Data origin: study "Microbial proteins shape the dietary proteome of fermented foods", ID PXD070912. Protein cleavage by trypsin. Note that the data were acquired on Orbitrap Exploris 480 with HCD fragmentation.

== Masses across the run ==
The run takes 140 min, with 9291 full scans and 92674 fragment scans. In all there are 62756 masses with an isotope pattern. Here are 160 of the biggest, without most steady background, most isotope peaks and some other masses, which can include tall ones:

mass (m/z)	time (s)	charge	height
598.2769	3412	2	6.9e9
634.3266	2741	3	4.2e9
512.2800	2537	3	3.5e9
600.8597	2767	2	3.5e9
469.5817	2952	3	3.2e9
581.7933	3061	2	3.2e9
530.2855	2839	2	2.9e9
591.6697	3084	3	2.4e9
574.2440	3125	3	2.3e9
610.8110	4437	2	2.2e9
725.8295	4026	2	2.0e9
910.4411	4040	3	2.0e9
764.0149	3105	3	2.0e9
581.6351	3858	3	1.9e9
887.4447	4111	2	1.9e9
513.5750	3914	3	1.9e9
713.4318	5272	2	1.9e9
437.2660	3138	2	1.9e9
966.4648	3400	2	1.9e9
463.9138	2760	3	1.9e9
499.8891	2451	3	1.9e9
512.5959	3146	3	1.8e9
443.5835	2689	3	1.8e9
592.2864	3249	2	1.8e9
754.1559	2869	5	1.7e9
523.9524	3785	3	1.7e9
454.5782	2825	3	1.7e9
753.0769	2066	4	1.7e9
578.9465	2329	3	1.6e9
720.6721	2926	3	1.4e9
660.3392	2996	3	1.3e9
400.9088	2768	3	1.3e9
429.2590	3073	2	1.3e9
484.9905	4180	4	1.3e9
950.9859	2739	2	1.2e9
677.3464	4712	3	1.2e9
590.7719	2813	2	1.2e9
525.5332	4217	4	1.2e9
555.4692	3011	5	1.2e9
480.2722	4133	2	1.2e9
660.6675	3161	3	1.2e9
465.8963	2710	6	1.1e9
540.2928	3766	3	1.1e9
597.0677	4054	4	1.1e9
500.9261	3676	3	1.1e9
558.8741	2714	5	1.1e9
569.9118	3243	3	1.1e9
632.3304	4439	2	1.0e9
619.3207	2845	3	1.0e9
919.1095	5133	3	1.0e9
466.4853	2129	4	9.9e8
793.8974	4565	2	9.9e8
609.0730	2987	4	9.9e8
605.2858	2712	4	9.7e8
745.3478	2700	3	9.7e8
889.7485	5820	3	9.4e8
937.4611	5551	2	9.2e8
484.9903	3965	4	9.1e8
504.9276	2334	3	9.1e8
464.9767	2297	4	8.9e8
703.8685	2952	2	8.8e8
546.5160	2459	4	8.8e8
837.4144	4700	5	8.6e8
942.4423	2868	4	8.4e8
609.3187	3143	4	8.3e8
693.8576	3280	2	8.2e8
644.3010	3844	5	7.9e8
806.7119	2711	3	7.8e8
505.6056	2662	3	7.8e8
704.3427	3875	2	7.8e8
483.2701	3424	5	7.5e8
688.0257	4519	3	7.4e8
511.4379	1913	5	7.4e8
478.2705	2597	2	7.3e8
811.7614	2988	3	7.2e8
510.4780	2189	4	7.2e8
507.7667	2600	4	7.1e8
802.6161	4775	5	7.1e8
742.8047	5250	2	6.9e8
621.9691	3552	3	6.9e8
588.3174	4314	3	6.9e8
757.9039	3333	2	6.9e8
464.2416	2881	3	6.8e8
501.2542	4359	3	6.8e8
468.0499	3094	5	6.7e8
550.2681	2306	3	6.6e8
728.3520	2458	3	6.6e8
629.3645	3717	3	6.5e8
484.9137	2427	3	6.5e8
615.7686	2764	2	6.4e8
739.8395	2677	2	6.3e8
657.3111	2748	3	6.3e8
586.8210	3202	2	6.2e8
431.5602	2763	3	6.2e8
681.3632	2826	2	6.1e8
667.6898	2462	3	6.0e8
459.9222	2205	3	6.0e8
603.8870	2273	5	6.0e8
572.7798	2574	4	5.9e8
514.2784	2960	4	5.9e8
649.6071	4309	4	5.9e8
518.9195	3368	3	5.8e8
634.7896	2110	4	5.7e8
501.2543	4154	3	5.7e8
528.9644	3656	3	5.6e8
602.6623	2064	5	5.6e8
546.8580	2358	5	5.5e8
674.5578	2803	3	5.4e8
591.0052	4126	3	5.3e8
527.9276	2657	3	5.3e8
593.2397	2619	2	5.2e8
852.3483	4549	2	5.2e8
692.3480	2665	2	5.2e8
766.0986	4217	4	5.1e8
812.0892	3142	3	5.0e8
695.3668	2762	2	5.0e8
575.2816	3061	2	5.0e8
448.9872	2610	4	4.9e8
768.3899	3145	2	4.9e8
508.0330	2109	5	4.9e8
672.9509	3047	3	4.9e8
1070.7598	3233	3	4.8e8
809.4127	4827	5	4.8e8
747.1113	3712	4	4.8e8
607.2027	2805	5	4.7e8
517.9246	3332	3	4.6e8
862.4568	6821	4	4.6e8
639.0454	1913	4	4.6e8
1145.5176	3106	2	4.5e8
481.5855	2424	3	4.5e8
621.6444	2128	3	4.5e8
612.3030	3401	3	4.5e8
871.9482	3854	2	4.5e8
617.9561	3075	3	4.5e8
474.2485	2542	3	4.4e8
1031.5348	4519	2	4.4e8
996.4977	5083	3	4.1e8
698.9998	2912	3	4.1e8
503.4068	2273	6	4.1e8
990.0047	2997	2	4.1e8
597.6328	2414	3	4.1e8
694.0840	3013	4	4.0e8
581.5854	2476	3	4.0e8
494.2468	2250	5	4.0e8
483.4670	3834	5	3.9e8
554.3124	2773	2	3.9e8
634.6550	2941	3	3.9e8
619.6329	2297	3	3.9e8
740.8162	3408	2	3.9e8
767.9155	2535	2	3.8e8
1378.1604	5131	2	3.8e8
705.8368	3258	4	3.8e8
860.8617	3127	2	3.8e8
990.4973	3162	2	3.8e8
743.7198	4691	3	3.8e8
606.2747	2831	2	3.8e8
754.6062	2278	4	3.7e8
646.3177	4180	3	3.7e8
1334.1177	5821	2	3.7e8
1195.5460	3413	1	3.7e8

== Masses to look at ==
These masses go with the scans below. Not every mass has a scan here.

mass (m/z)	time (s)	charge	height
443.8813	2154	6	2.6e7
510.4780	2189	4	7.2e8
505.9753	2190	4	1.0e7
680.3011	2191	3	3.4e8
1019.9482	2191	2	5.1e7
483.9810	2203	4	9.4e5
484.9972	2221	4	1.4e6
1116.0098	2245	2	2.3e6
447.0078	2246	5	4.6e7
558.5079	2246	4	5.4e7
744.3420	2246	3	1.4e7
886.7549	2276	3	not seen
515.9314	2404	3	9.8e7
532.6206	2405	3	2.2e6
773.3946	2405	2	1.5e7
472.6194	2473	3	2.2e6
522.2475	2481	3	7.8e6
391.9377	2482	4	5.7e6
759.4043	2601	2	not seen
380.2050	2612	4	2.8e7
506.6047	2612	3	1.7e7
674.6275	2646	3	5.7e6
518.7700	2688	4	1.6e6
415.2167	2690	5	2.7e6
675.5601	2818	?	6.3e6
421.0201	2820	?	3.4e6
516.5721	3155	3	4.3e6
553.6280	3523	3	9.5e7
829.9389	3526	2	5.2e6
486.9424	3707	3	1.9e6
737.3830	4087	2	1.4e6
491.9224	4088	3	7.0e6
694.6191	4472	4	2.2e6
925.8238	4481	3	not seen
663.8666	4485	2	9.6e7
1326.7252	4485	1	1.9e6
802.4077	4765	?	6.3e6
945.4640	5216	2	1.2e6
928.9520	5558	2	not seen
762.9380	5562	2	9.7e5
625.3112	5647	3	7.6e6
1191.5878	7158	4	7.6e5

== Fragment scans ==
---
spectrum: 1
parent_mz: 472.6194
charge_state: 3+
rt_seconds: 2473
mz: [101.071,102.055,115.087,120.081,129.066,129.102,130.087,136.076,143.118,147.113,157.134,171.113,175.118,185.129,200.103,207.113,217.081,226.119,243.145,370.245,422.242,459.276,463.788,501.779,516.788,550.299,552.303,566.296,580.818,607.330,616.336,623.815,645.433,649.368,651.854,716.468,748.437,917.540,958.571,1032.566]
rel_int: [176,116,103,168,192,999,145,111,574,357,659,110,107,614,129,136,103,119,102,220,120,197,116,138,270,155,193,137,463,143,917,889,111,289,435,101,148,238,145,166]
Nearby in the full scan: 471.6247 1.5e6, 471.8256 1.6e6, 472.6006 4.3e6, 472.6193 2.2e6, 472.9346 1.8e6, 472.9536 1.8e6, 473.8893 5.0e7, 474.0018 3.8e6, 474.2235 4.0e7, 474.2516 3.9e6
Putative IDs:
1. SKNKPLVVQFQK (confidence 90%)
Fragment assignments:
101.071  Q immonium
120.081  F immonium
129.102  y1-H2O
130.087  y1-NH3
147.113  y1
422.242  y3
550.299  y4
649.368  y5
748.437  y6
958.571  y8

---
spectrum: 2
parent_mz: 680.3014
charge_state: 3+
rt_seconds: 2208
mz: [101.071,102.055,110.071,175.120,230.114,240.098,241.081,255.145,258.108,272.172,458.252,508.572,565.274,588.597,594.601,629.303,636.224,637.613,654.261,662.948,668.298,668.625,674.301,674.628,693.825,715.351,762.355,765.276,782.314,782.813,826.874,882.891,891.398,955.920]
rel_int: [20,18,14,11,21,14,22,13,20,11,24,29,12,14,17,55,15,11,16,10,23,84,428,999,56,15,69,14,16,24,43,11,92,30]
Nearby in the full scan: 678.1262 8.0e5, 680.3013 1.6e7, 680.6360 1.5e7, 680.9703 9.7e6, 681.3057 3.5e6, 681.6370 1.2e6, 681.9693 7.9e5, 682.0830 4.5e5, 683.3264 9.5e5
Putative IDs:
1. QEEEHEQREEQEWPR (confidence 99%)
Fragment assignments:
101.071  a1
102.055  E immonium
110.071  H immonium
175.120  y1
230.114  a2
240.098  b2-H2O
241.081  b2-NH3
255.145  y2-NH3
258.108  b2
272.172  y2
458.252  y3
565.274  y8++
594.601  y13+++
629.303  y9++
636.224  b5-NH3
637.613  y14+++
654.261  b10-NH3++
674.301  precursor-H2O+++
674.628  precursor-NH3+++
693.825  y10++
715.351  y5
762.355  y11++
765.276  b6-NH3
782.314  b12-H2O++
782.813  b12-NH3++
826.874  y12++
882.891  y13-NH3++
891.398  y13++
955.920  y14++

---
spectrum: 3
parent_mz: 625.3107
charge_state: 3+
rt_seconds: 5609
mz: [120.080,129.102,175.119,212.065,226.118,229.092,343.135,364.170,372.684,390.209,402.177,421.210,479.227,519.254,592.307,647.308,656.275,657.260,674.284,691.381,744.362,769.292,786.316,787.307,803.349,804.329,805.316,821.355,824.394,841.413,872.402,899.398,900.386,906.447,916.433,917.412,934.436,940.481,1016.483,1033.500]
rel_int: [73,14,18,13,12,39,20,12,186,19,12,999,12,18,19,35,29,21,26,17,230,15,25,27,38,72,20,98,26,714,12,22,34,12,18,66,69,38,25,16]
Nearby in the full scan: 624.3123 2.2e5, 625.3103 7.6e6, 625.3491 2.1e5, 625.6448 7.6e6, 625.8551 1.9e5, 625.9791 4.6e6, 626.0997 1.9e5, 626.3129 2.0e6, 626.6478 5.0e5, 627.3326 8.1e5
Putative IDs:
1. NNNPFSFLVPPQESQR (confidence 99%)
Fragment assignments:
120.080  F immonium
175.119  y1
212.065  b2-NH3
226.118  internal-PQ
229.092  b2
343.135  b3
364.170  y6-NH3++
372.684  y6++
390.209  y3
421.210  y7++
479.227  internal-PFSF
519.254  y4
592.307  y10-NH3++
647.308  y5
656.275  b6-H2O
657.260  b6-NH3
674.284  b6
691.381  internal-PFSFLV
744.362  y6
803.349  b7-H2O
804.329  b7-NH3
821.355  b7
824.394  y7-NH3
841.413  y7
906.447  a8
916.433  b8-H2O
917.412  b8-NH3
934.436  b8
940.481  y8
1016.483  b9-NH3
1033.500  b9

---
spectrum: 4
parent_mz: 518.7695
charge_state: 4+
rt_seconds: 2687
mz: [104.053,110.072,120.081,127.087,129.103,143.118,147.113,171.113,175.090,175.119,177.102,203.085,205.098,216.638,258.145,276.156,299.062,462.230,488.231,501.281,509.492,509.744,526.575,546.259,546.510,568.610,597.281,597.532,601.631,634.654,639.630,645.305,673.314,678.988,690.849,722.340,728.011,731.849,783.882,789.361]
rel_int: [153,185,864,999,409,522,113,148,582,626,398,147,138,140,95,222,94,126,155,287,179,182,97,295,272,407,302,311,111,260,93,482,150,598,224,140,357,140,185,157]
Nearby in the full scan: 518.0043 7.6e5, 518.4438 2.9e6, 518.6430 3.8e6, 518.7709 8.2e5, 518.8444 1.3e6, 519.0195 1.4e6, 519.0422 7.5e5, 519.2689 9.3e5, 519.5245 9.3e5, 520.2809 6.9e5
Putative IDs:
1. AVVVHADPDDLGRGGHELSK (confidence 90%)
Fragment assignments:
110.072  H immonium
129.103  y1-H2O
143.118  a2
147.113  y1
171.113  b2
568.610  y16+++
601.631  y17+++
634.654  y18+++
690.849  y13++
783.882  y15++

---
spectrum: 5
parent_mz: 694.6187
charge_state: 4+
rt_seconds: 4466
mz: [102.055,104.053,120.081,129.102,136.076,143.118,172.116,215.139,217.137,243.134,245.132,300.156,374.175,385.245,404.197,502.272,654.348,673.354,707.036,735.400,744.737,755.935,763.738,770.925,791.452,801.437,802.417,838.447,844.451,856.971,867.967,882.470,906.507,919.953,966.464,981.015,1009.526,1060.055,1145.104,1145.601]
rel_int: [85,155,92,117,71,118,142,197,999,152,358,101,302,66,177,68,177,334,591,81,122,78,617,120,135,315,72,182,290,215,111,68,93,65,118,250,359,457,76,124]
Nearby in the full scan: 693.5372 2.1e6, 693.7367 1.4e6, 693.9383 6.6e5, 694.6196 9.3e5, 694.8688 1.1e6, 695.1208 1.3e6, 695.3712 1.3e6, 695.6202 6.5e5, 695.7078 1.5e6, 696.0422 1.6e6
Putative IDs:
1. MIELGITGPEGHALSRPAVLEGEATAR (confidence 90%)
Fragment assignments:
102.055  E immonium
104.053  M immonium
215.139  internal-IT
217.137  a2
243.134  internal-IE
245.132  b2
300.156  internal-ELG
374.175  b3
385.245  internal-LGIT
654.348  y19+++
673.354  y20+++
707.036  y21+++
735.400  y14++
744.737  y22+++
763.738  y23+++
770.925  y15++
801.437  y24+++
844.451  y25+++
867.967  y17++
981.015  y19++
1009.526  y20++
1060.055  y21++
1145.104  y23++
1145.601  y23++ M+1

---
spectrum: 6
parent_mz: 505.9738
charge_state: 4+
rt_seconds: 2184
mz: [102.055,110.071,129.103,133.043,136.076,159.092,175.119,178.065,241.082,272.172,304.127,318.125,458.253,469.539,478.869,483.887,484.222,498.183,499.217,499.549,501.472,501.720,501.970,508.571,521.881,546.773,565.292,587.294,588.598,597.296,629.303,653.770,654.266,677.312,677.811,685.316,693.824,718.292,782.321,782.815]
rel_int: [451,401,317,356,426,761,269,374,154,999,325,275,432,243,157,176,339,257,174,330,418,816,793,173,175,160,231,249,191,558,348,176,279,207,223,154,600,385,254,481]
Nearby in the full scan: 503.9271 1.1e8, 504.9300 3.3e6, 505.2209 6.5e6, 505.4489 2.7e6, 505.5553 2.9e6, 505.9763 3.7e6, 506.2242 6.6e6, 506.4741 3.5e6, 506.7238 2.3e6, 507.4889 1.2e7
Putative IDs:
1. QEE[Dehydrated]EHEQREEQEWPR (confidence 40%)
2. QEEE[Dehydrated]HEQREEQEWPR (confidence 40%)
3. QE[Dehydrated]EEHEQREEQEWPR (confidence 10%)
The fragments leave the site open.
Fragment assignments, assuming the first:
102.055  E immonium
110.071  H immonium
159.092  W immonium
175.119  y1
241.082  b2-NH3
272.172  y2
318.125  b5++
458.253  y3
478.869  b11+++
498.183  b4
501.472  precursor-H2O++++
501.720  precursor-NH3++++
501.970  precursor-NH3++++ M+1
508.571  y11+++
521.881  b12+++
587.294  y4
588.598  y13+++
629.303  y9++
653.770  b10++
654.266  b10++ M+1
685.316  y10-NH3++
693.824  y10++
782.321  b12++

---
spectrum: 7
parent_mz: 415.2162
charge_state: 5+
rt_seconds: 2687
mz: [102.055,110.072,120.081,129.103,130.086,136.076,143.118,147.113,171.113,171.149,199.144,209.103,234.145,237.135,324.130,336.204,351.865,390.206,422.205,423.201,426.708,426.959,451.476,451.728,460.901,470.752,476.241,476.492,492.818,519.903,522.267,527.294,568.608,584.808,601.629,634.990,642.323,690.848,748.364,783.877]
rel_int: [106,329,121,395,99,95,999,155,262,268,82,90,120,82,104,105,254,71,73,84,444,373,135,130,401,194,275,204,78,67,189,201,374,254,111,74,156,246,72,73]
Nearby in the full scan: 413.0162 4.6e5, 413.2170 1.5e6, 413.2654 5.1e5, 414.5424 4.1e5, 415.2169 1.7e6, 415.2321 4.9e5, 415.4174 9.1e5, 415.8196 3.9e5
The same neutral mass as scan 4, in a different charge state and at about the same time. Recurring here: that scan's b2, y1, y13++, y15++, y16+++ and y17+++.
Putative IDs:
1. AVVVHADPDDLGRGGHELSK (confidence 99%)
Fragment assignments:
102.055  E immonium
110.072  H immonium
129.103  y1-H2O
130.086  y1-NH3
143.118  a2
147.113  y1
171.113  b2
171.149  internal-VV-CO
199.144  internal-VV
209.103  internal-HA
234.145  y2
237.135  internal-VH
324.130  internal-HAD
336.204  internal-VVH
351.865  y10+++
390.206  y11+++
423.201  internal-VHAD
460.901  y13+++
470.752  y9++
527.294  y10++
568.608  y16+++
584.808  y11++
601.629  y17+++
642.323  y12++
690.848  y13++
748.364  y14++
783.877  y15++

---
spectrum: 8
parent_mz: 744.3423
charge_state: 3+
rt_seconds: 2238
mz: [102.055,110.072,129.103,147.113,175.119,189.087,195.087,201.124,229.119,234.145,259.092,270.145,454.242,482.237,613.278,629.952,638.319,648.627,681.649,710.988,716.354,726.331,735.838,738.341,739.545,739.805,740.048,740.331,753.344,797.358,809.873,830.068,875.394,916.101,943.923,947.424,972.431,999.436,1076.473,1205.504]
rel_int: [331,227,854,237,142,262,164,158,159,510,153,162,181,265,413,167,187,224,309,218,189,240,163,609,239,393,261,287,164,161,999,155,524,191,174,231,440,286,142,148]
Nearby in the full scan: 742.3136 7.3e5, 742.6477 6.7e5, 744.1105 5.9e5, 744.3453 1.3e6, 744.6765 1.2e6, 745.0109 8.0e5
Putative IDs:
1. TSVGHMPSTKEEGHDFQESK (confidence 99%)
Fragment assignments:
102.055  E immonium
110.072  H immonium
129.103  y1-H2O
147.113  y1
189.087  b2
195.087  internal-GH
234.145  y2
259.092  internal-EE
270.145  b3-H2O
454.242  a5
482.237  b5
613.278  b6
638.319  y5
648.627  y17+++
681.649  y18+++
738.341  precursor-H2O+++
753.344  y6
797.358  b8
809.873  y14++
875.394  y15++
943.923  y16++
947.424  y8
972.431  y17++
999.436  b18++
1076.473  y9
1205.504  y10

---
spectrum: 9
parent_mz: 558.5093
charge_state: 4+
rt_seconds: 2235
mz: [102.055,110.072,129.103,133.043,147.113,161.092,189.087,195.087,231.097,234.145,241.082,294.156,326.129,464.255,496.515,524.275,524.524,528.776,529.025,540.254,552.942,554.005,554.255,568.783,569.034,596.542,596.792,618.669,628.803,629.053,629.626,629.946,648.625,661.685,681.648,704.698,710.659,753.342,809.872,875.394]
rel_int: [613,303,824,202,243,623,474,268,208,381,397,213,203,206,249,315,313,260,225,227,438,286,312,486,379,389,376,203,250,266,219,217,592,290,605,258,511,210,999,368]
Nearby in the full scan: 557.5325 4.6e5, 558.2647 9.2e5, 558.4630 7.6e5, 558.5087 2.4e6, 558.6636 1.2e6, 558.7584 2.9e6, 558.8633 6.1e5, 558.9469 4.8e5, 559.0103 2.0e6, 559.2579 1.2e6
The same neutral mass as scan 8, at another charge and at about the same time. Recurring here: that scan's b2, y1, y2, y6, y14++, y15++, y17+++ and y18+++.
Putative IDs:
1. TSVGHMPSTKEEGHDFQESK (confidence 90%)
Fragment assignments:
102.055  E immonium
110.072  H immonium
129.103  y1-H2O
147.113  y1
161.092  a2
189.087  b2
195.087  internal-GH
234.145  y2
294.156  internal-VGH
326.129  internal-GHM
540.254  y14+++
554.005  precursor-H2O++++
554.255  precursor-NH3++++
648.625  y17+++
681.648  y18+++
710.659  y19+++
753.342  y6
809.872  y14++
875.394  y15++

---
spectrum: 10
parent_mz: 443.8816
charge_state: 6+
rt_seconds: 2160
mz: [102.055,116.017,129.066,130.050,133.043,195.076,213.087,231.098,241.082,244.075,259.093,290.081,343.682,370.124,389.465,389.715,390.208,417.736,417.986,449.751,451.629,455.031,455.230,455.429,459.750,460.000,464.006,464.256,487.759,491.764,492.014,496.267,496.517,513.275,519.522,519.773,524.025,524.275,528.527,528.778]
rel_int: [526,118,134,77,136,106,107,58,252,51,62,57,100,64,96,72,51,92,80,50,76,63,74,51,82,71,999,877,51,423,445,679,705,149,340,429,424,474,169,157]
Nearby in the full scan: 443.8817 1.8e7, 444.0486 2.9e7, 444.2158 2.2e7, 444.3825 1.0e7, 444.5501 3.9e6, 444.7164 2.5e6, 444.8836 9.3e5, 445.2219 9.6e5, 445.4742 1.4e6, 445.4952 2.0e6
Putative IDs:
1. EEEC[Carbamidomethyl]EEGQIPRPRPQHPERER (confidence 60%)
Fragment assignments:
102.055  a1
133.043  C(cam) immonium
231.098  a2
241.082  b2-H2O
259.093  b2
343.682  y5++
370.124  b3-H2O

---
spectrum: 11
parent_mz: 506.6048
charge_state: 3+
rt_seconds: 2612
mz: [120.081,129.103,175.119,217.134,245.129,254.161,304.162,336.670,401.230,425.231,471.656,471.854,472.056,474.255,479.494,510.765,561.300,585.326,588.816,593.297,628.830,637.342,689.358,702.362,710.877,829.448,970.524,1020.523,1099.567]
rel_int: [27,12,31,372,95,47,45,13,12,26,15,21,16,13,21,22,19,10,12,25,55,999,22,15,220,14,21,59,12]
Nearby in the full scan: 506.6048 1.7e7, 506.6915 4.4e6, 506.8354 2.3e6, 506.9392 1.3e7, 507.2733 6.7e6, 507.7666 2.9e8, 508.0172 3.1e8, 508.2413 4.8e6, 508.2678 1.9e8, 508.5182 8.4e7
Putative IDs:
1. PFPRPPHQKEER (confidence 99%)
Fragment assignments:
120.081  F immonium
175.119  y1
217.134  a2
245.129  b2
254.161  internal-PR
304.162  y2
336.670  y5-NH3++
401.230  internal-FPR
425.231  y10+++
474.255  y11+++
510.765  y8++
561.300  y4
585.326  internal-PRPPH
588.816  y9++
628.830  y10-NH3++
637.342  y10++
689.358  y5
702.362  y11-NH3++
710.877  y11++
829.448  b7
1020.523  y8

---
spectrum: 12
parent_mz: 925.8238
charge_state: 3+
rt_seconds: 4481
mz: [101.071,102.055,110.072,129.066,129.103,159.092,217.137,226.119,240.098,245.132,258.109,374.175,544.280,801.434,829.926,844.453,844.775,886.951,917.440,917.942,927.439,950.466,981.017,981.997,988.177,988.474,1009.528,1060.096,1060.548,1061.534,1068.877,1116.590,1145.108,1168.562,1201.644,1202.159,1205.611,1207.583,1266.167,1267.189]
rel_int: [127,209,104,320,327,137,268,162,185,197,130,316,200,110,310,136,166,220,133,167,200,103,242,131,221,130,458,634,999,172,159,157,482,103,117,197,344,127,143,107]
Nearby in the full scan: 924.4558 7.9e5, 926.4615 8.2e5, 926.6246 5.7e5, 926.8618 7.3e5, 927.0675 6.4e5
Same neutral mass as scan 5, in a different charge state and at about the same time. Recurring here: scan 5's b2, b3, y19++, y20++, y23++, y24+++ and y25+++.
Putative IDs:
1. MIELGITGPEGHALSRPAVLEGEATAR (confidence 60%)
Fragment assignments:
102.055  E immonium
110.072  H immonium
217.137  a2
240.098  internal-GEA-H2O
245.132  b2
258.109  internal-GEA
374.175  b3
544.280  b5
801.434  y24+++
844.453  y25+++
981.017  y19++
1009.528  y20++
1116.590  y22++
1145.108  y23++
1201.644  y24++
1266.167  y25++

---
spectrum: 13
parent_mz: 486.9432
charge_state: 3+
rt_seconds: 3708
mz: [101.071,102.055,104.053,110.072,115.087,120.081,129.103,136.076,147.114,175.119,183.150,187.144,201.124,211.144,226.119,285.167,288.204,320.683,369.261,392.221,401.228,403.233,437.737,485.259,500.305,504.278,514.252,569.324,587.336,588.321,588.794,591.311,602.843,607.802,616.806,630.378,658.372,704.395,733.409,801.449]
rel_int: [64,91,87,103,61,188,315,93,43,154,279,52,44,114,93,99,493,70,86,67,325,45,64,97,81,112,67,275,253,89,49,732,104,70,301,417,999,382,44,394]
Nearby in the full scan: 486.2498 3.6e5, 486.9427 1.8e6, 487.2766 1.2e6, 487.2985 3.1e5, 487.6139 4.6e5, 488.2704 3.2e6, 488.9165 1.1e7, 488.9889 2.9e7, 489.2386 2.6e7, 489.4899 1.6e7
Putative IDs:
1. RVLMSAPLSTDLR (confidence 99%)
Fragment assignments:
104.053  M immonium
120.081  b2-NH3++
175.119  y1
183.150  internal-PL-CO
201.124  internal-LS
211.144  internal-PL
285.167  b5-H2O++
288.204  y2
320.683  b6-H2O++
369.261  b3
392.221  y7-H2O++
401.228  y7++
403.233  y3
500.305  b4
504.278  y4
514.252  internal-PLSTD
569.324  b5-H2O
587.336  b5
591.311  y5
630.378  a6
658.372  b6
704.395  y6
801.449  y7

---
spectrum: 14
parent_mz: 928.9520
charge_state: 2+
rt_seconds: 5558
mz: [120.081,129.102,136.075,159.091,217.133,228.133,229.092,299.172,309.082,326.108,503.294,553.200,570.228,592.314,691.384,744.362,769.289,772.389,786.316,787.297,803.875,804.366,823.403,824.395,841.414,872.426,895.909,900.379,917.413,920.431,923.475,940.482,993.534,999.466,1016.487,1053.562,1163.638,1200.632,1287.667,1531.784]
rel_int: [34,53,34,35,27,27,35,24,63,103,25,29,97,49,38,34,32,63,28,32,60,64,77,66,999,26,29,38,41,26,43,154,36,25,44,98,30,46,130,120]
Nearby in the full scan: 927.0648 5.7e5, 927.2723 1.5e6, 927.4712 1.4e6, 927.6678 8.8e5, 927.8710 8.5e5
Relative to scan 3, this peptide measures about 17.02 Da lighter. Recurring here: scan 3's b2, y6, y7 and y8. Moved by the same mass: scan 3's b3 to 326.108, b8 to 917.413, b9 to 1016.487.
Putative IDs:
1. NNN[Ammonia-loss]PFSFLVPPQESQR (confidence 90%)
Fragment assignments:
120.081  F immonium
229.092  b2
309.082  b3-NH3
326.108  b3
553.200  b5-NH3
570.228  b5
592.314  internal-PFSFL
691.384  internal-PFSFLV
744.362  y6
786.316  b7-H2O
787.297  b7-NH3
823.403  y7-H2O
824.395  y7-NH3
841.414  y7
900.379  b8-NH3
917.413  b8
920.431  precursor-NH3++
940.482  y8
1016.487  b9
1053.562  y9
1200.632  y10
1287.667  y11
1531.784  y13

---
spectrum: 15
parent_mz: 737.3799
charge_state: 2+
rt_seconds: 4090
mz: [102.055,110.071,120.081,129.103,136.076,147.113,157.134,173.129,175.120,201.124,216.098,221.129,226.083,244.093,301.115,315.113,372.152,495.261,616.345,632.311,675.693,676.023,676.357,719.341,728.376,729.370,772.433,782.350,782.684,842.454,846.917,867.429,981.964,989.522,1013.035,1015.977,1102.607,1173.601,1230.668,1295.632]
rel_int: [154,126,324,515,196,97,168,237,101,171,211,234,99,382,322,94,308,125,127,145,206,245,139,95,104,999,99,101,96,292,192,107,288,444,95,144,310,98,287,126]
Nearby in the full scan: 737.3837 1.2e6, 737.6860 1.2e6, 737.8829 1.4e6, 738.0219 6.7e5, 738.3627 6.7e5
Putative IDs:
1. NEGALFLPHFNSK (confidence 99%)
Fragment assignments:
102.055  E immonium
110.071  H immonium
120.081  F immonium
129.103  y1-H2O
147.113  y1
216.098  a2
226.083  b2-H2O
244.093  b2
301.115  b3
372.152  b4
495.261  y4
632.311  b6
728.376  precursor-H2O++
729.370  y6
989.522  y8
1102.607  y9
1230.668  y11

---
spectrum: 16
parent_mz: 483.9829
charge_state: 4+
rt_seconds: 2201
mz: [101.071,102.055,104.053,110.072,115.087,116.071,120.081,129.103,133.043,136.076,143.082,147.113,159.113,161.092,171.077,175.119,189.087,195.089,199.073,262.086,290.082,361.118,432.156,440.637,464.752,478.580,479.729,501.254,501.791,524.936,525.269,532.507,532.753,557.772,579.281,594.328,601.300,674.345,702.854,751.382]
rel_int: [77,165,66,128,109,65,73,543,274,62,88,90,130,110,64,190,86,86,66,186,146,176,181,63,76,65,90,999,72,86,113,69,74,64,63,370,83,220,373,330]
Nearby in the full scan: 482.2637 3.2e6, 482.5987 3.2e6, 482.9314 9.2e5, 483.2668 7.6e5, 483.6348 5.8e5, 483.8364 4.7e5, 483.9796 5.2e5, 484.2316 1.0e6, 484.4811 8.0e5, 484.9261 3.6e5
Putative IDs:
1. C[Carbamidomethyl]EAAPGC[Carbamidomethyl]GEWKRPMKR (confidence 90%)
Fragment assignments:
102.055  E immonium
104.053  M immonium
115.087  internal-AA-CO
133.043  a1
143.082  internal-AA
175.119  y1
262.086  a2
290.082  b2
361.118  b3
432.156  b4
479.729  precursor-NH3++++
501.254  y12+++
524.936  y13+++
525.269  y13+++ M+1
594.328  y9++
674.345  y10++
702.854  y11++
751.382  y12++

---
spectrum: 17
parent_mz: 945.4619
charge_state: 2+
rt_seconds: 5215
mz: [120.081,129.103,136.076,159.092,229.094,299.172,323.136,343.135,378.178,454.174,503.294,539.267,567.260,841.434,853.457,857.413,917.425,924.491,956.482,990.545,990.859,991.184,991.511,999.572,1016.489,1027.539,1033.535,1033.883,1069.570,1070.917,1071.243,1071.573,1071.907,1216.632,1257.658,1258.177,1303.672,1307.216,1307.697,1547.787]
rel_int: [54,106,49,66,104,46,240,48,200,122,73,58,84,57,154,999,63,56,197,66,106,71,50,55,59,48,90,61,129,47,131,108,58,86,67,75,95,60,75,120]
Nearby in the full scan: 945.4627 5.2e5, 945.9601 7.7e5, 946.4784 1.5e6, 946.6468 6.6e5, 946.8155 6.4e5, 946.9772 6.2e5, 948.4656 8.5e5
Putative IDs:
1. NNNPFSFLVP[Oxidation]PQESQR (confidence 20%)
2. NNNPFSFLVPP[Oxidation]QESQR (confidence 20%)
The fragments leave the site open.
Fragment assignments, assuming the first:
120.081  F immonium
229.094  b2
343.135  b3
857.413  y7
917.425  b8-NH3
956.482  y8
1016.489  b9-NH3
1069.570  y9
1216.632  y10
1303.672  y11
1547.787  y13

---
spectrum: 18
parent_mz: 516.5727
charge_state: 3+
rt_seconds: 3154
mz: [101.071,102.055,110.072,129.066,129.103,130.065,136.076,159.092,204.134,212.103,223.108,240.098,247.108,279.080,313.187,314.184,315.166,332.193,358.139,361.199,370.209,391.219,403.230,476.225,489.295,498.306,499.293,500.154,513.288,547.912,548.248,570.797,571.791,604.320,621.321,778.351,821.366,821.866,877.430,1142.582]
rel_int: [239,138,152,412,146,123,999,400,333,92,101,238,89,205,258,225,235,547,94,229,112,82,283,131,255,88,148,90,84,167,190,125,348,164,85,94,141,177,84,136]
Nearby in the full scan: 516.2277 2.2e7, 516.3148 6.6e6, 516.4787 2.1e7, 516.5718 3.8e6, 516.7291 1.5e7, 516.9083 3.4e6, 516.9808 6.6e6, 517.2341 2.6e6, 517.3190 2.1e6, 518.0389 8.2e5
Putative IDs:
1. C[Pyro-carbamidomethyl]YTDMITHGNKPK (confidence 40%)
2. QEEPRERGC[Carbamidomethyl]ETR at M+1 (confidence 5%)
More than one sequence is compatible with the scan.
Fragment assignments, assuming the first:
110.072  H immonium
129.103  y1-H2O
136.076  Y immonium
279.080  a2
391.219  y7++
513.288  y9++
570.797  y10++
621.321  y11++

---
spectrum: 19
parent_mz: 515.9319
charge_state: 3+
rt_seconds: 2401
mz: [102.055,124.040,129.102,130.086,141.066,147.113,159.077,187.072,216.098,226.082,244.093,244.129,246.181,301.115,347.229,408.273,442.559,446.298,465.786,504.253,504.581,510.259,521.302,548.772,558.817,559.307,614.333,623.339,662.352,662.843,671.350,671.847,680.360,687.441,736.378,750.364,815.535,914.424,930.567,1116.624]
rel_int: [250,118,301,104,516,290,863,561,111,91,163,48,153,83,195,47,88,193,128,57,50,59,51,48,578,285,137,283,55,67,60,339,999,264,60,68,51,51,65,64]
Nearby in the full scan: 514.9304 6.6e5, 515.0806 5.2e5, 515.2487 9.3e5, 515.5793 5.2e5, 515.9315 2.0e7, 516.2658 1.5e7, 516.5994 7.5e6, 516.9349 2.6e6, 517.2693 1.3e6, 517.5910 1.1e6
Putative IDs:
1. GENEGEDKGAIVTVK (confidence 99%)
Fragment assignments:
102.055  E immonium
129.102  y1-H2O
130.086  y1-NH3
147.113  y1
159.077  a2
187.072  b2
216.098  internal-EN-CO
226.082  internal-EN-H2O
244.093  internal-EN
244.129  internal-DK
246.181  y2
301.115  b3
347.229  y3
408.273  y8++
446.298  y4
465.786  y9++
510.259  precursor-NH3+++
521.302  y10-H2O++
558.817  y11++
614.333  y12-H2O++
623.339  y12++
671.350  y13-H2O++
671.847  y13-NH3++
680.360  y13++
687.441  y7
815.535  y8
930.567  y9
1116.624  y11

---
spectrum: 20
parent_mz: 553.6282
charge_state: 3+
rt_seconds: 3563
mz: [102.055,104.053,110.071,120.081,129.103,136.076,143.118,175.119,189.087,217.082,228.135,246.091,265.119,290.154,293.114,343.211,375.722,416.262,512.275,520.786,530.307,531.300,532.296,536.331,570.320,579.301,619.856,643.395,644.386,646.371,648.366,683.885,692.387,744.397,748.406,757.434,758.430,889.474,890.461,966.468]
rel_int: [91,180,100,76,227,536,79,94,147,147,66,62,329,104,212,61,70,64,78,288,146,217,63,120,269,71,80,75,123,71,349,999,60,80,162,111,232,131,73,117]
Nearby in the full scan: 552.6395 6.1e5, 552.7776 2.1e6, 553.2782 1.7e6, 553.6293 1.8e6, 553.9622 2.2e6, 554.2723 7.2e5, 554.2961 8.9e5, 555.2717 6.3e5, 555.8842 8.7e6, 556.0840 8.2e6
Putative IDs:
1. YEAGVVPPARFEAPR (confidence 99%)
Fragment assignments:
102.055  E immonium
120.081  F immonium
136.076  Y immonium
175.119  y1
228.135  internal-AGV
265.119  a2
293.114  b2
343.211  y3
520.786  b10++
570.320  y10++
619.856  y11++
648.366  y12++
683.885  y13++
748.406  y14++

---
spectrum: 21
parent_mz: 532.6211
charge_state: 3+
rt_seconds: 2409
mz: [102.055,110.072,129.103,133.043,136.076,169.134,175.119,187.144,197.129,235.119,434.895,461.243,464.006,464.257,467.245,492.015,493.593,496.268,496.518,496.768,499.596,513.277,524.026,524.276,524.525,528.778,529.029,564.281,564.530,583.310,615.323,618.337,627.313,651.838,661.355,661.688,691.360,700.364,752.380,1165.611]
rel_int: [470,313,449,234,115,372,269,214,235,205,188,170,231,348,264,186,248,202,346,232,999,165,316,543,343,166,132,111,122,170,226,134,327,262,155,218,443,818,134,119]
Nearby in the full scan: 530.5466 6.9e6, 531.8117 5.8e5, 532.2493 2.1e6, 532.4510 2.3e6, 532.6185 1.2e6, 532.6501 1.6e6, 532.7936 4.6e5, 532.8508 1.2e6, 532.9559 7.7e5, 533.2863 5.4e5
Putative IDs:
1. VPPHSVQVHTTTHR (confidence 90%)
Fragment assignments:
110.072  H immonium
169.134  a2
175.119  y1
197.129  b2
434.895  y11+++
467.245  y12+++
496.268  y4-H2O
499.596  y13+++
583.310  y10++
615.323  y5
651.838  y11++
691.360  y12-H2O++
700.364  y12++
752.380  y6
1165.611  y10

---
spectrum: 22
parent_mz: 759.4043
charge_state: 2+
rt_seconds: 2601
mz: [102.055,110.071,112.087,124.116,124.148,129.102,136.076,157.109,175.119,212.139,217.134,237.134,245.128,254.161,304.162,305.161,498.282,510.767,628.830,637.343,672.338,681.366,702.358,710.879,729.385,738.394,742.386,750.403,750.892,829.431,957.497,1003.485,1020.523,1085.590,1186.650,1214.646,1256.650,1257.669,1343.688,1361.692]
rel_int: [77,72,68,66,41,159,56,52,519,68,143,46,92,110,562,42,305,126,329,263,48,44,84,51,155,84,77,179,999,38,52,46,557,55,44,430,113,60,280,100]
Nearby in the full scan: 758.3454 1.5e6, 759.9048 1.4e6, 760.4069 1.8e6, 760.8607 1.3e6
Same neutral mass as scan 11, at another charge and at about the same time. Recurring here: scan 11's b2, y1, y2, y8, y8++, y10++ and y11++.
Putative IDs:
1. PFPRPPHQKEER (confidence 99%)
Fragment assignments:
102.055  E immonium
110.071  H immonium
112.087  R-NH3 immonium
157.109  y1-H2O
175.119  y1
217.134  a2
245.128  b2
254.161  internal-PR
304.162  y2
498.282  b4
510.767  y8++
628.830  y10-NH3++
637.343  y10++
672.338  b11++
702.358  y11-NH3++
710.879  y11++
750.403  precursor-H2O++
750.892  precursor-NH3++
957.497  b8
1003.485  y8-NH3
1020.523  y8
1085.590  b9
1186.650  a10
1214.646  b10
1256.650  y10-NH3
1343.688  b11

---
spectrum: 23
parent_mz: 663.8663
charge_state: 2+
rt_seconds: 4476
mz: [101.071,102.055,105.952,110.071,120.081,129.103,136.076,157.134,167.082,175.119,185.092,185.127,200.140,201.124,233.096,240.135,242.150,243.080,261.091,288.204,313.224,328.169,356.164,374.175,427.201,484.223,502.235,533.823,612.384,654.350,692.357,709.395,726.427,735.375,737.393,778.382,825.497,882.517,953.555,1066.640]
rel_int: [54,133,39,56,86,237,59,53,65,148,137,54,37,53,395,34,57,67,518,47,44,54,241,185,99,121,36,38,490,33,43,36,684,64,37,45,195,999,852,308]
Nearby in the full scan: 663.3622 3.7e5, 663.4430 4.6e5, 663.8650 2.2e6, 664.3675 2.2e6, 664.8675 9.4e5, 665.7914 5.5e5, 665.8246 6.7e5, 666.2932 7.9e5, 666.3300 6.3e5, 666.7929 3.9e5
Putative IDs:
1. EMLAGVNPNLIR (confidence 99%)
Fragment assignments:
102.055  a1
157.134  internal-LA-CO
175.119  y1
185.127  internal-LA
233.096  a2
242.150  internal-LAG
243.080  b2-H2O
261.091  b2
288.204  y2
356.164  b3-H2O
374.175  b3
427.201  b4-H2O
484.223  b5-H2O
502.235  b5
533.823  y10++
612.384  y5
709.395  y6-NH3
726.427  y6
825.497  y7
882.517  y8
953.555  y9
1066.640  y10

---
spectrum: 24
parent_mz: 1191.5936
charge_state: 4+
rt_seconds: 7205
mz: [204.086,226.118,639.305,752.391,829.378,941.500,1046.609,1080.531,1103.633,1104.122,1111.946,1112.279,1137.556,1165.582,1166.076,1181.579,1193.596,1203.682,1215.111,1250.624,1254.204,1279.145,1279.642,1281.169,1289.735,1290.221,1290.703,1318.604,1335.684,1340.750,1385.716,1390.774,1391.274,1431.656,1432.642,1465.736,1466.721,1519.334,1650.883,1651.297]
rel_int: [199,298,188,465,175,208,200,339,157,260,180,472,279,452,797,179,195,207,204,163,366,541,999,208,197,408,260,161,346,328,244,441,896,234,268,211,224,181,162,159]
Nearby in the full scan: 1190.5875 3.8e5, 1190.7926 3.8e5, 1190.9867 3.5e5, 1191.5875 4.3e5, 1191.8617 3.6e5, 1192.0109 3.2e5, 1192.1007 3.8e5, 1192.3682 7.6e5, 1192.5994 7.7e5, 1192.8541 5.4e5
Putative IDs: none found

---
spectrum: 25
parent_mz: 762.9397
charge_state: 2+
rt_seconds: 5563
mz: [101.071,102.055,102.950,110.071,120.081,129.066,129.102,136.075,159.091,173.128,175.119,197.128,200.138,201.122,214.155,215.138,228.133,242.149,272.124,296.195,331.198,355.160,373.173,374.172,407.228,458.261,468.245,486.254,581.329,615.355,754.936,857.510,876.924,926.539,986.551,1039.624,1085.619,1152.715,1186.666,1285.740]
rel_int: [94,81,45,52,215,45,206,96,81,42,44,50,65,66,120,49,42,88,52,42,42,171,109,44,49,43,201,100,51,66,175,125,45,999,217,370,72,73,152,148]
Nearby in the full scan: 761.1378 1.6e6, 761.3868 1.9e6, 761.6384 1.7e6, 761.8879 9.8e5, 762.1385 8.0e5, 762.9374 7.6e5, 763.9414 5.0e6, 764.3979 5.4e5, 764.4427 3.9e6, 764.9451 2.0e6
Putative IDs:
1. GDVTILPTLVINNR (confidence 90%)
Fragment assignments:
173.128  internal-VT-CO
175.119  y1
197.128  internal-TI-H2O
200.138  internal-IN-CO
201.122  internal-VT
215.138  internal-TI
228.133  internal-IN
272.124  b3
355.160  b4-H2O
373.173  b4
458.261  a5
468.245  b5-H2O
486.254  b5
581.329  b6-H2O
615.355  y5
926.539  y8
1039.624  y9
1152.715  y10

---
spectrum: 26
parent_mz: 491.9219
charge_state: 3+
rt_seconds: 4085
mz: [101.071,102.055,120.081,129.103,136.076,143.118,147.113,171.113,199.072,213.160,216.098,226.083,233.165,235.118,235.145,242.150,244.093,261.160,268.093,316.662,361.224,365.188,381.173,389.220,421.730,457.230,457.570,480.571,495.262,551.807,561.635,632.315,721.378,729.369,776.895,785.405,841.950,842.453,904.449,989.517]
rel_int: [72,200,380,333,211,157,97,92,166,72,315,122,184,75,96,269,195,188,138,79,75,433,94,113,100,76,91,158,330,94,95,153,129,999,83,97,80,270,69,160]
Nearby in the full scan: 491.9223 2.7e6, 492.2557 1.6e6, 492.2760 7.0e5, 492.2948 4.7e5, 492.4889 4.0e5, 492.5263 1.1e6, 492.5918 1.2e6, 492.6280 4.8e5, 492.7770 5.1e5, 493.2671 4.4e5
Same neutral mass as scan 15, at another charge and at about the same time. The peaks in common include scan 15's b2, y1, y4, y6 and y8.
Putative IDs:
1. NEGALFLPHFNSK (confidence 99%)
Fragment assignments:
102.055  E immonium
120.081  F immonium
129.103  y1-H2O
147.113  y1
216.098  a2
226.083  b2-H2O
233.165  internal-LF-CO
235.118  internal-PH
242.150  internal-GAL
244.093  b2
261.160  internal-LF
316.662  y5++
365.188  y6++
389.220  internal-GALF
421.730  y7++
495.262  y4
551.807  y9++
729.369  y6
989.517  y8

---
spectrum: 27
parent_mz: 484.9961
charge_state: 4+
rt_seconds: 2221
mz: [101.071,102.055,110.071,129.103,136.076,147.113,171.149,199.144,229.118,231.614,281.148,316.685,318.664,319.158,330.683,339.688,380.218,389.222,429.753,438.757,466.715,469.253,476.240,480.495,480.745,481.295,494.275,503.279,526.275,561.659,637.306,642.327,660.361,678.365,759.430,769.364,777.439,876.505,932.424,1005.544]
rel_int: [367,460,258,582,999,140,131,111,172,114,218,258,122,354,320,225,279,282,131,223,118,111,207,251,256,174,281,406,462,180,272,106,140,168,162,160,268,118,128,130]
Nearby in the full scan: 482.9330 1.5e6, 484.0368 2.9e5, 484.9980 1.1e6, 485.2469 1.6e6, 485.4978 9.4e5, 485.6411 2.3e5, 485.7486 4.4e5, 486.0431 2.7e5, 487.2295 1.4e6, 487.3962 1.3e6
Putative IDs:
1. EGHRVVVVEYDQGGHQK (confidence 99%)
Fragment assignments:
101.071  Q immonium
102.055  a1
110.071  H immonium
129.103  y1-H2O
136.076  Y immonium
147.113  y1
171.149  internal-VV-CO
199.144  internal-VV
229.118  internal-VE
231.614  b4-H2O++
281.148  b5-H2O++
319.158  y6-NH3++
330.683  b6-H2O++
339.688  b6++
380.218  b7-H2O++
389.222  b7++
429.753  b8-H2O++
438.757  b8++
466.715  y8++
469.253  y4
480.495  precursor-H2O++++
480.745  precursor-NH3++++
494.275  b9-H2O++
503.279  b9++
526.275  y5
637.306  y6-NH3
642.327  b11++
660.361  b6-H2O
678.365  b6
759.430  b7-H2O
769.364  y7
777.439  b7
876.505  b8
932.424  y8
1005.544  b9

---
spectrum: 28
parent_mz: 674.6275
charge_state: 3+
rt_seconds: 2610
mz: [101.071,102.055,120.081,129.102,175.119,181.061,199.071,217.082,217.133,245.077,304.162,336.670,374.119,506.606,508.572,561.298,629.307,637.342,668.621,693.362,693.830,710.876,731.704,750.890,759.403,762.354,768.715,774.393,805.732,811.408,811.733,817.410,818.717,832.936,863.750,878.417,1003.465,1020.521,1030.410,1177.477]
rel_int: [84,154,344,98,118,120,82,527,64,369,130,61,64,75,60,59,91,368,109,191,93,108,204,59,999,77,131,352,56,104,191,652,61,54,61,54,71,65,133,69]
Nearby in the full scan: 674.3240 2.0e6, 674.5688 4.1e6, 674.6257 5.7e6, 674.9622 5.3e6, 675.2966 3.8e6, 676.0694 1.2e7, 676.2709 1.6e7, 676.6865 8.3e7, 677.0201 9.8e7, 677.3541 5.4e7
Compared with scan 2, the neutral mass is about 17.02 Da lighter. The peaks in common include that scan's y1, y9++, y10++ and y11++.
Putative IDs:
1. [Gln->pyro-Glu]-QEEEHEQREEQEWPR (confidence 90%)
Fragment assignments:
101.071  Q immonium
102.055  E immonium
175.119  y1
629.307  y9++
668.621  precursor-H2O+++
693.830  y10++
762.354  y11++

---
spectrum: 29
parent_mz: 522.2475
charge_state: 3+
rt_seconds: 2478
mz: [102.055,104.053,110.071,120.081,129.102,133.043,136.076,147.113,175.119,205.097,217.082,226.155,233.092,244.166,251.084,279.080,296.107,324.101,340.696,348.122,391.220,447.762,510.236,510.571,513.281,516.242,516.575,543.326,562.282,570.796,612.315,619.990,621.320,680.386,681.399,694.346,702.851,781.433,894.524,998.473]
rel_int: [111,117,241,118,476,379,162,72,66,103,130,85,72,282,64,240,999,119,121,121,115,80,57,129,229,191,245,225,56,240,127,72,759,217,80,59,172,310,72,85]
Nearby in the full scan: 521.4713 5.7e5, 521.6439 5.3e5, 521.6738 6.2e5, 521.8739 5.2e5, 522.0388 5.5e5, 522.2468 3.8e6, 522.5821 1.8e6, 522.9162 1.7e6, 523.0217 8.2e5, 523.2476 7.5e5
Putative IDs:
1. C[Carbamidomethyl]YTDMITHGNKPK (confidence 99%)
Fragment assignments:
104.053  M immonium
110.071  H immonium
129.102  y1-H2O
133.043  a1
136.076  Y immonium
147.113  y1
217.082  internal-TD
226.155  y2-H2O
244.166  y2
296.107  a2
324.101  b2
340.696  y6++
348.122  internal-TDM
391.220  y7++
447.762  y8++
513.281  y9++
516.242  precursor-H2O+++
516.575  precursor-NH3+++
543.326  y5
562.282  y10-NH3++
570.796  y10++
612.315  y11-H2O++
621.320  y11++
680.386  y6
702.851  y12++
781.433  y7
894.524  y8

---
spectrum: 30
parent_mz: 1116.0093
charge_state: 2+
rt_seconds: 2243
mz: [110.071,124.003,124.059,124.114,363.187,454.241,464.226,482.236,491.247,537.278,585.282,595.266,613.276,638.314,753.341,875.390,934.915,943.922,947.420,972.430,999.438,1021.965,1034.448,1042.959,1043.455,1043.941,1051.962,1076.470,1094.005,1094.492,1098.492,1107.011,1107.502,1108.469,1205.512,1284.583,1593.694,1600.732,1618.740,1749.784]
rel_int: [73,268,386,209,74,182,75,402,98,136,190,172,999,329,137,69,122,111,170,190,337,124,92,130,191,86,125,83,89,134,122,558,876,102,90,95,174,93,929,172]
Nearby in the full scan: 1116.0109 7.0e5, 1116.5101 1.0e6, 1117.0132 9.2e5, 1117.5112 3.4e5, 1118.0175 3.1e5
The same neutral mass as scan 8, in a different charge state and at about the same time. Recurring here: that scan's y5, y6, y8, y9, y10, y15++, y16++ and y17++.
Putative IDs:
1. TSVGHMPSTKEEGHDFQESK (confidence 99%)
Fragment assignments:
110.071  H immonium
363.187  y3
454.241  a5
464.226  b5-H2O
482.236  b5
491.247  y4
585.282  a6
595.266  b6-H2O
613.276  b6
638.314  y5
753.341  y6
875.390  y15++
934.915  b17++
943.922  y16++
947.420  y8
972.430  y17++
999.438  b18++
1021.965  y18++
1034.448  b19-NH3++
1042.959  b19++
1043.455  b19++ M+1
1076.470  y9
1107.502  precursor-NH3++
1205.512  y10
1284.583  b12
1593.694  b15
1600.732  y14-H2O
1618.740  y14
1749.784  y15

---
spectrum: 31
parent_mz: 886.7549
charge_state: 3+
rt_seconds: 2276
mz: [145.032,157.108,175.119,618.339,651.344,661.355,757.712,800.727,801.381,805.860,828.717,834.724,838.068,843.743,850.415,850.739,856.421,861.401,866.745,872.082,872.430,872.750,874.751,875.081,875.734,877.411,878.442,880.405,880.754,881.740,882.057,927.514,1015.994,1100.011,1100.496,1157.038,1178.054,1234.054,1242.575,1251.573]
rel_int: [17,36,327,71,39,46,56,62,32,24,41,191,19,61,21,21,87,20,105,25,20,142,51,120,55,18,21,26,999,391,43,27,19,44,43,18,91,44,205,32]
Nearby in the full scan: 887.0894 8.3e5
Putative IDs:
1. EEEC[Carbamidomethyl]EEGQIPRPRPQHPERER (confidence 50%)
Fragment assignments:
157.108  y1-H2O
175.119  y1
651.344  y10++
757.712  y18+++
800.727  y19+++
805.860  b13++
843.743  y20+++
880.754  precursor-H2O+++
1100.011  b18++
1178.054  b19++
1234.054  b20-NH3++
1242.575  b20++

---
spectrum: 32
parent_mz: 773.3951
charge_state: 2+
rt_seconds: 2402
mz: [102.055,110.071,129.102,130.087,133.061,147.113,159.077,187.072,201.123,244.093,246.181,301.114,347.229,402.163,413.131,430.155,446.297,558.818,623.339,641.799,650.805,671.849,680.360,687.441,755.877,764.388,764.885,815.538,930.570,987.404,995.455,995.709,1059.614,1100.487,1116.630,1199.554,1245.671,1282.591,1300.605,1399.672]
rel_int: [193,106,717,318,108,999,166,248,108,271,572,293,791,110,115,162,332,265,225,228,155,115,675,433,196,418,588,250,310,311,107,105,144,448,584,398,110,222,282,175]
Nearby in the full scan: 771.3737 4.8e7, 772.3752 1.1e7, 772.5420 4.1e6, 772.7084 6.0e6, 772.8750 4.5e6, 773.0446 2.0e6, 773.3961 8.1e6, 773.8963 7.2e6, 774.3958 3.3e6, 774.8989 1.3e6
The same neutral mass as scan 19, in a different charge state and at about the same time. Shared peaks include scan 19's y4, y7, y8, y9, y11, y11++, y12++ and y13++.
Putative IDs:
1. GENEGEDKGAIVTVK (confidence 99%)
Fragment assignments:
102.055  E immonium
129.102  y1-H2O
130.087  y1-NH3
147.113  y1
159.077  a2
187.072  b2
201.123  internal-VT
244.093  internal-EN
246.181  y2
301.114  b3
347.229  y3
402.163  a4
413.131  b4-NH3
430.155  b4
446.297  y4
558.818  y11++
623.339  y12++
641.799  b13-H2O++
650.805  b13++
671.849  y13-NH3++
680.360  y13++
687.441  y7
764.388  precursor-H2O++
764.885  precursor-NH3++
815.538  y8
930.570  y9
987.404  b10
1059.614  y10
1100.487  b11
1116.630  y11
1199.554  b12
1245.671  y12
1282.591  b13-H2O
1300.605  b13
1399.672  b14

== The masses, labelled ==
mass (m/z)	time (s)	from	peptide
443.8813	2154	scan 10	EEEC[Carbamidomethyl]EEGQIPRPRPQHPERER (uncertain)
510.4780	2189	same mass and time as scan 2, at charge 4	QEEEHEQREEQEWPR
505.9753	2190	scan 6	QEE[Dehydrated]EHEQREEQEWPR (site uncertain)
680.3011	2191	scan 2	QEEEHEQREEQEWPR
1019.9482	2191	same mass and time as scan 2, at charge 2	QEEEHEQREEQEWPR
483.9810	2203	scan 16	C[Carbamidomethyl]EAAPGC[Carbamidomethyl]GEWKRPMKR
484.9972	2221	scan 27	EGHRVVVVEYDQGGHQK
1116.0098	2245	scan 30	TSVGHMPSTKEEGHDFQESK
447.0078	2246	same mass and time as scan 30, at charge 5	TSVGHMPSTKEEGHDFQESK
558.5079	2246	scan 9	TSVGHMPSTKEEGHDFQESK
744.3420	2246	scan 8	TSVGHMPSTKEEGHDFQESK
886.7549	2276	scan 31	EEEC[Carbamidomethyl]EEGQIPRPRPQHPERER (only a guess)
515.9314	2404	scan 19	GENEGEDKGAIVTVK
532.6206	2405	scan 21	VPPHSVQVHTTTHR
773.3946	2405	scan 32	GENEGEDKGAIVTVK
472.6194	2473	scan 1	SKNKPLVVQFQK
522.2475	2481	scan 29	C[Carbamidomethyl]YTDMITHGNKPK
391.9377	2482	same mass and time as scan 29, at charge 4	C[Carbamidomethyl]YTDMITHGNKPK
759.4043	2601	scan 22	PFPRPPHQKEER
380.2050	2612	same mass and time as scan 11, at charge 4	PFPRPPHQKEER
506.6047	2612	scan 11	PFPRPPHQKEER
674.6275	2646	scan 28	[Gln->pyro-Glu]-QEEEHEQREEQEWPR
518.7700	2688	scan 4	AVVVHADPDDLGRGGHELSK
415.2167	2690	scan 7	AVVVHADPDDLGRGGHELSK
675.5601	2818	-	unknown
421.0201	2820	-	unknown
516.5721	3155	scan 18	C[Pyro-carbamidomethyl]YTDMITHGNKPK (only a guess)
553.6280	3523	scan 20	YEAGVVPPARFEAPR
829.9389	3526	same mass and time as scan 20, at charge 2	YEAGVVPPARFEAPR
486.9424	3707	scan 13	RVLMSAPLSTDLR
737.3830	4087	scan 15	NEGALFLPHFNSK
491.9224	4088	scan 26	NEGALFLPHFNSK
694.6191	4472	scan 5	MIELGITGPEGHALSRPAVLEGEATAR
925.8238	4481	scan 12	MIELGITGPEGHALSRPAVLEGEATAR (uncertain)
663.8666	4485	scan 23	EMLAGVNPNLIR
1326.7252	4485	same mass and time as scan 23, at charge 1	EMLAGVNPNLIR
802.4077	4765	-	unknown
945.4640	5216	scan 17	NNNPFSFLVP[Oxidation]PQESQR (only a guess)
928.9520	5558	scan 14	NNN[Ammonia-loss]PFSFLVPPQESQR
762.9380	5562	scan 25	GDVTILPTLVINNR
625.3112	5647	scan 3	NNNPFSFLVPPQESQR
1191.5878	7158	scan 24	unknown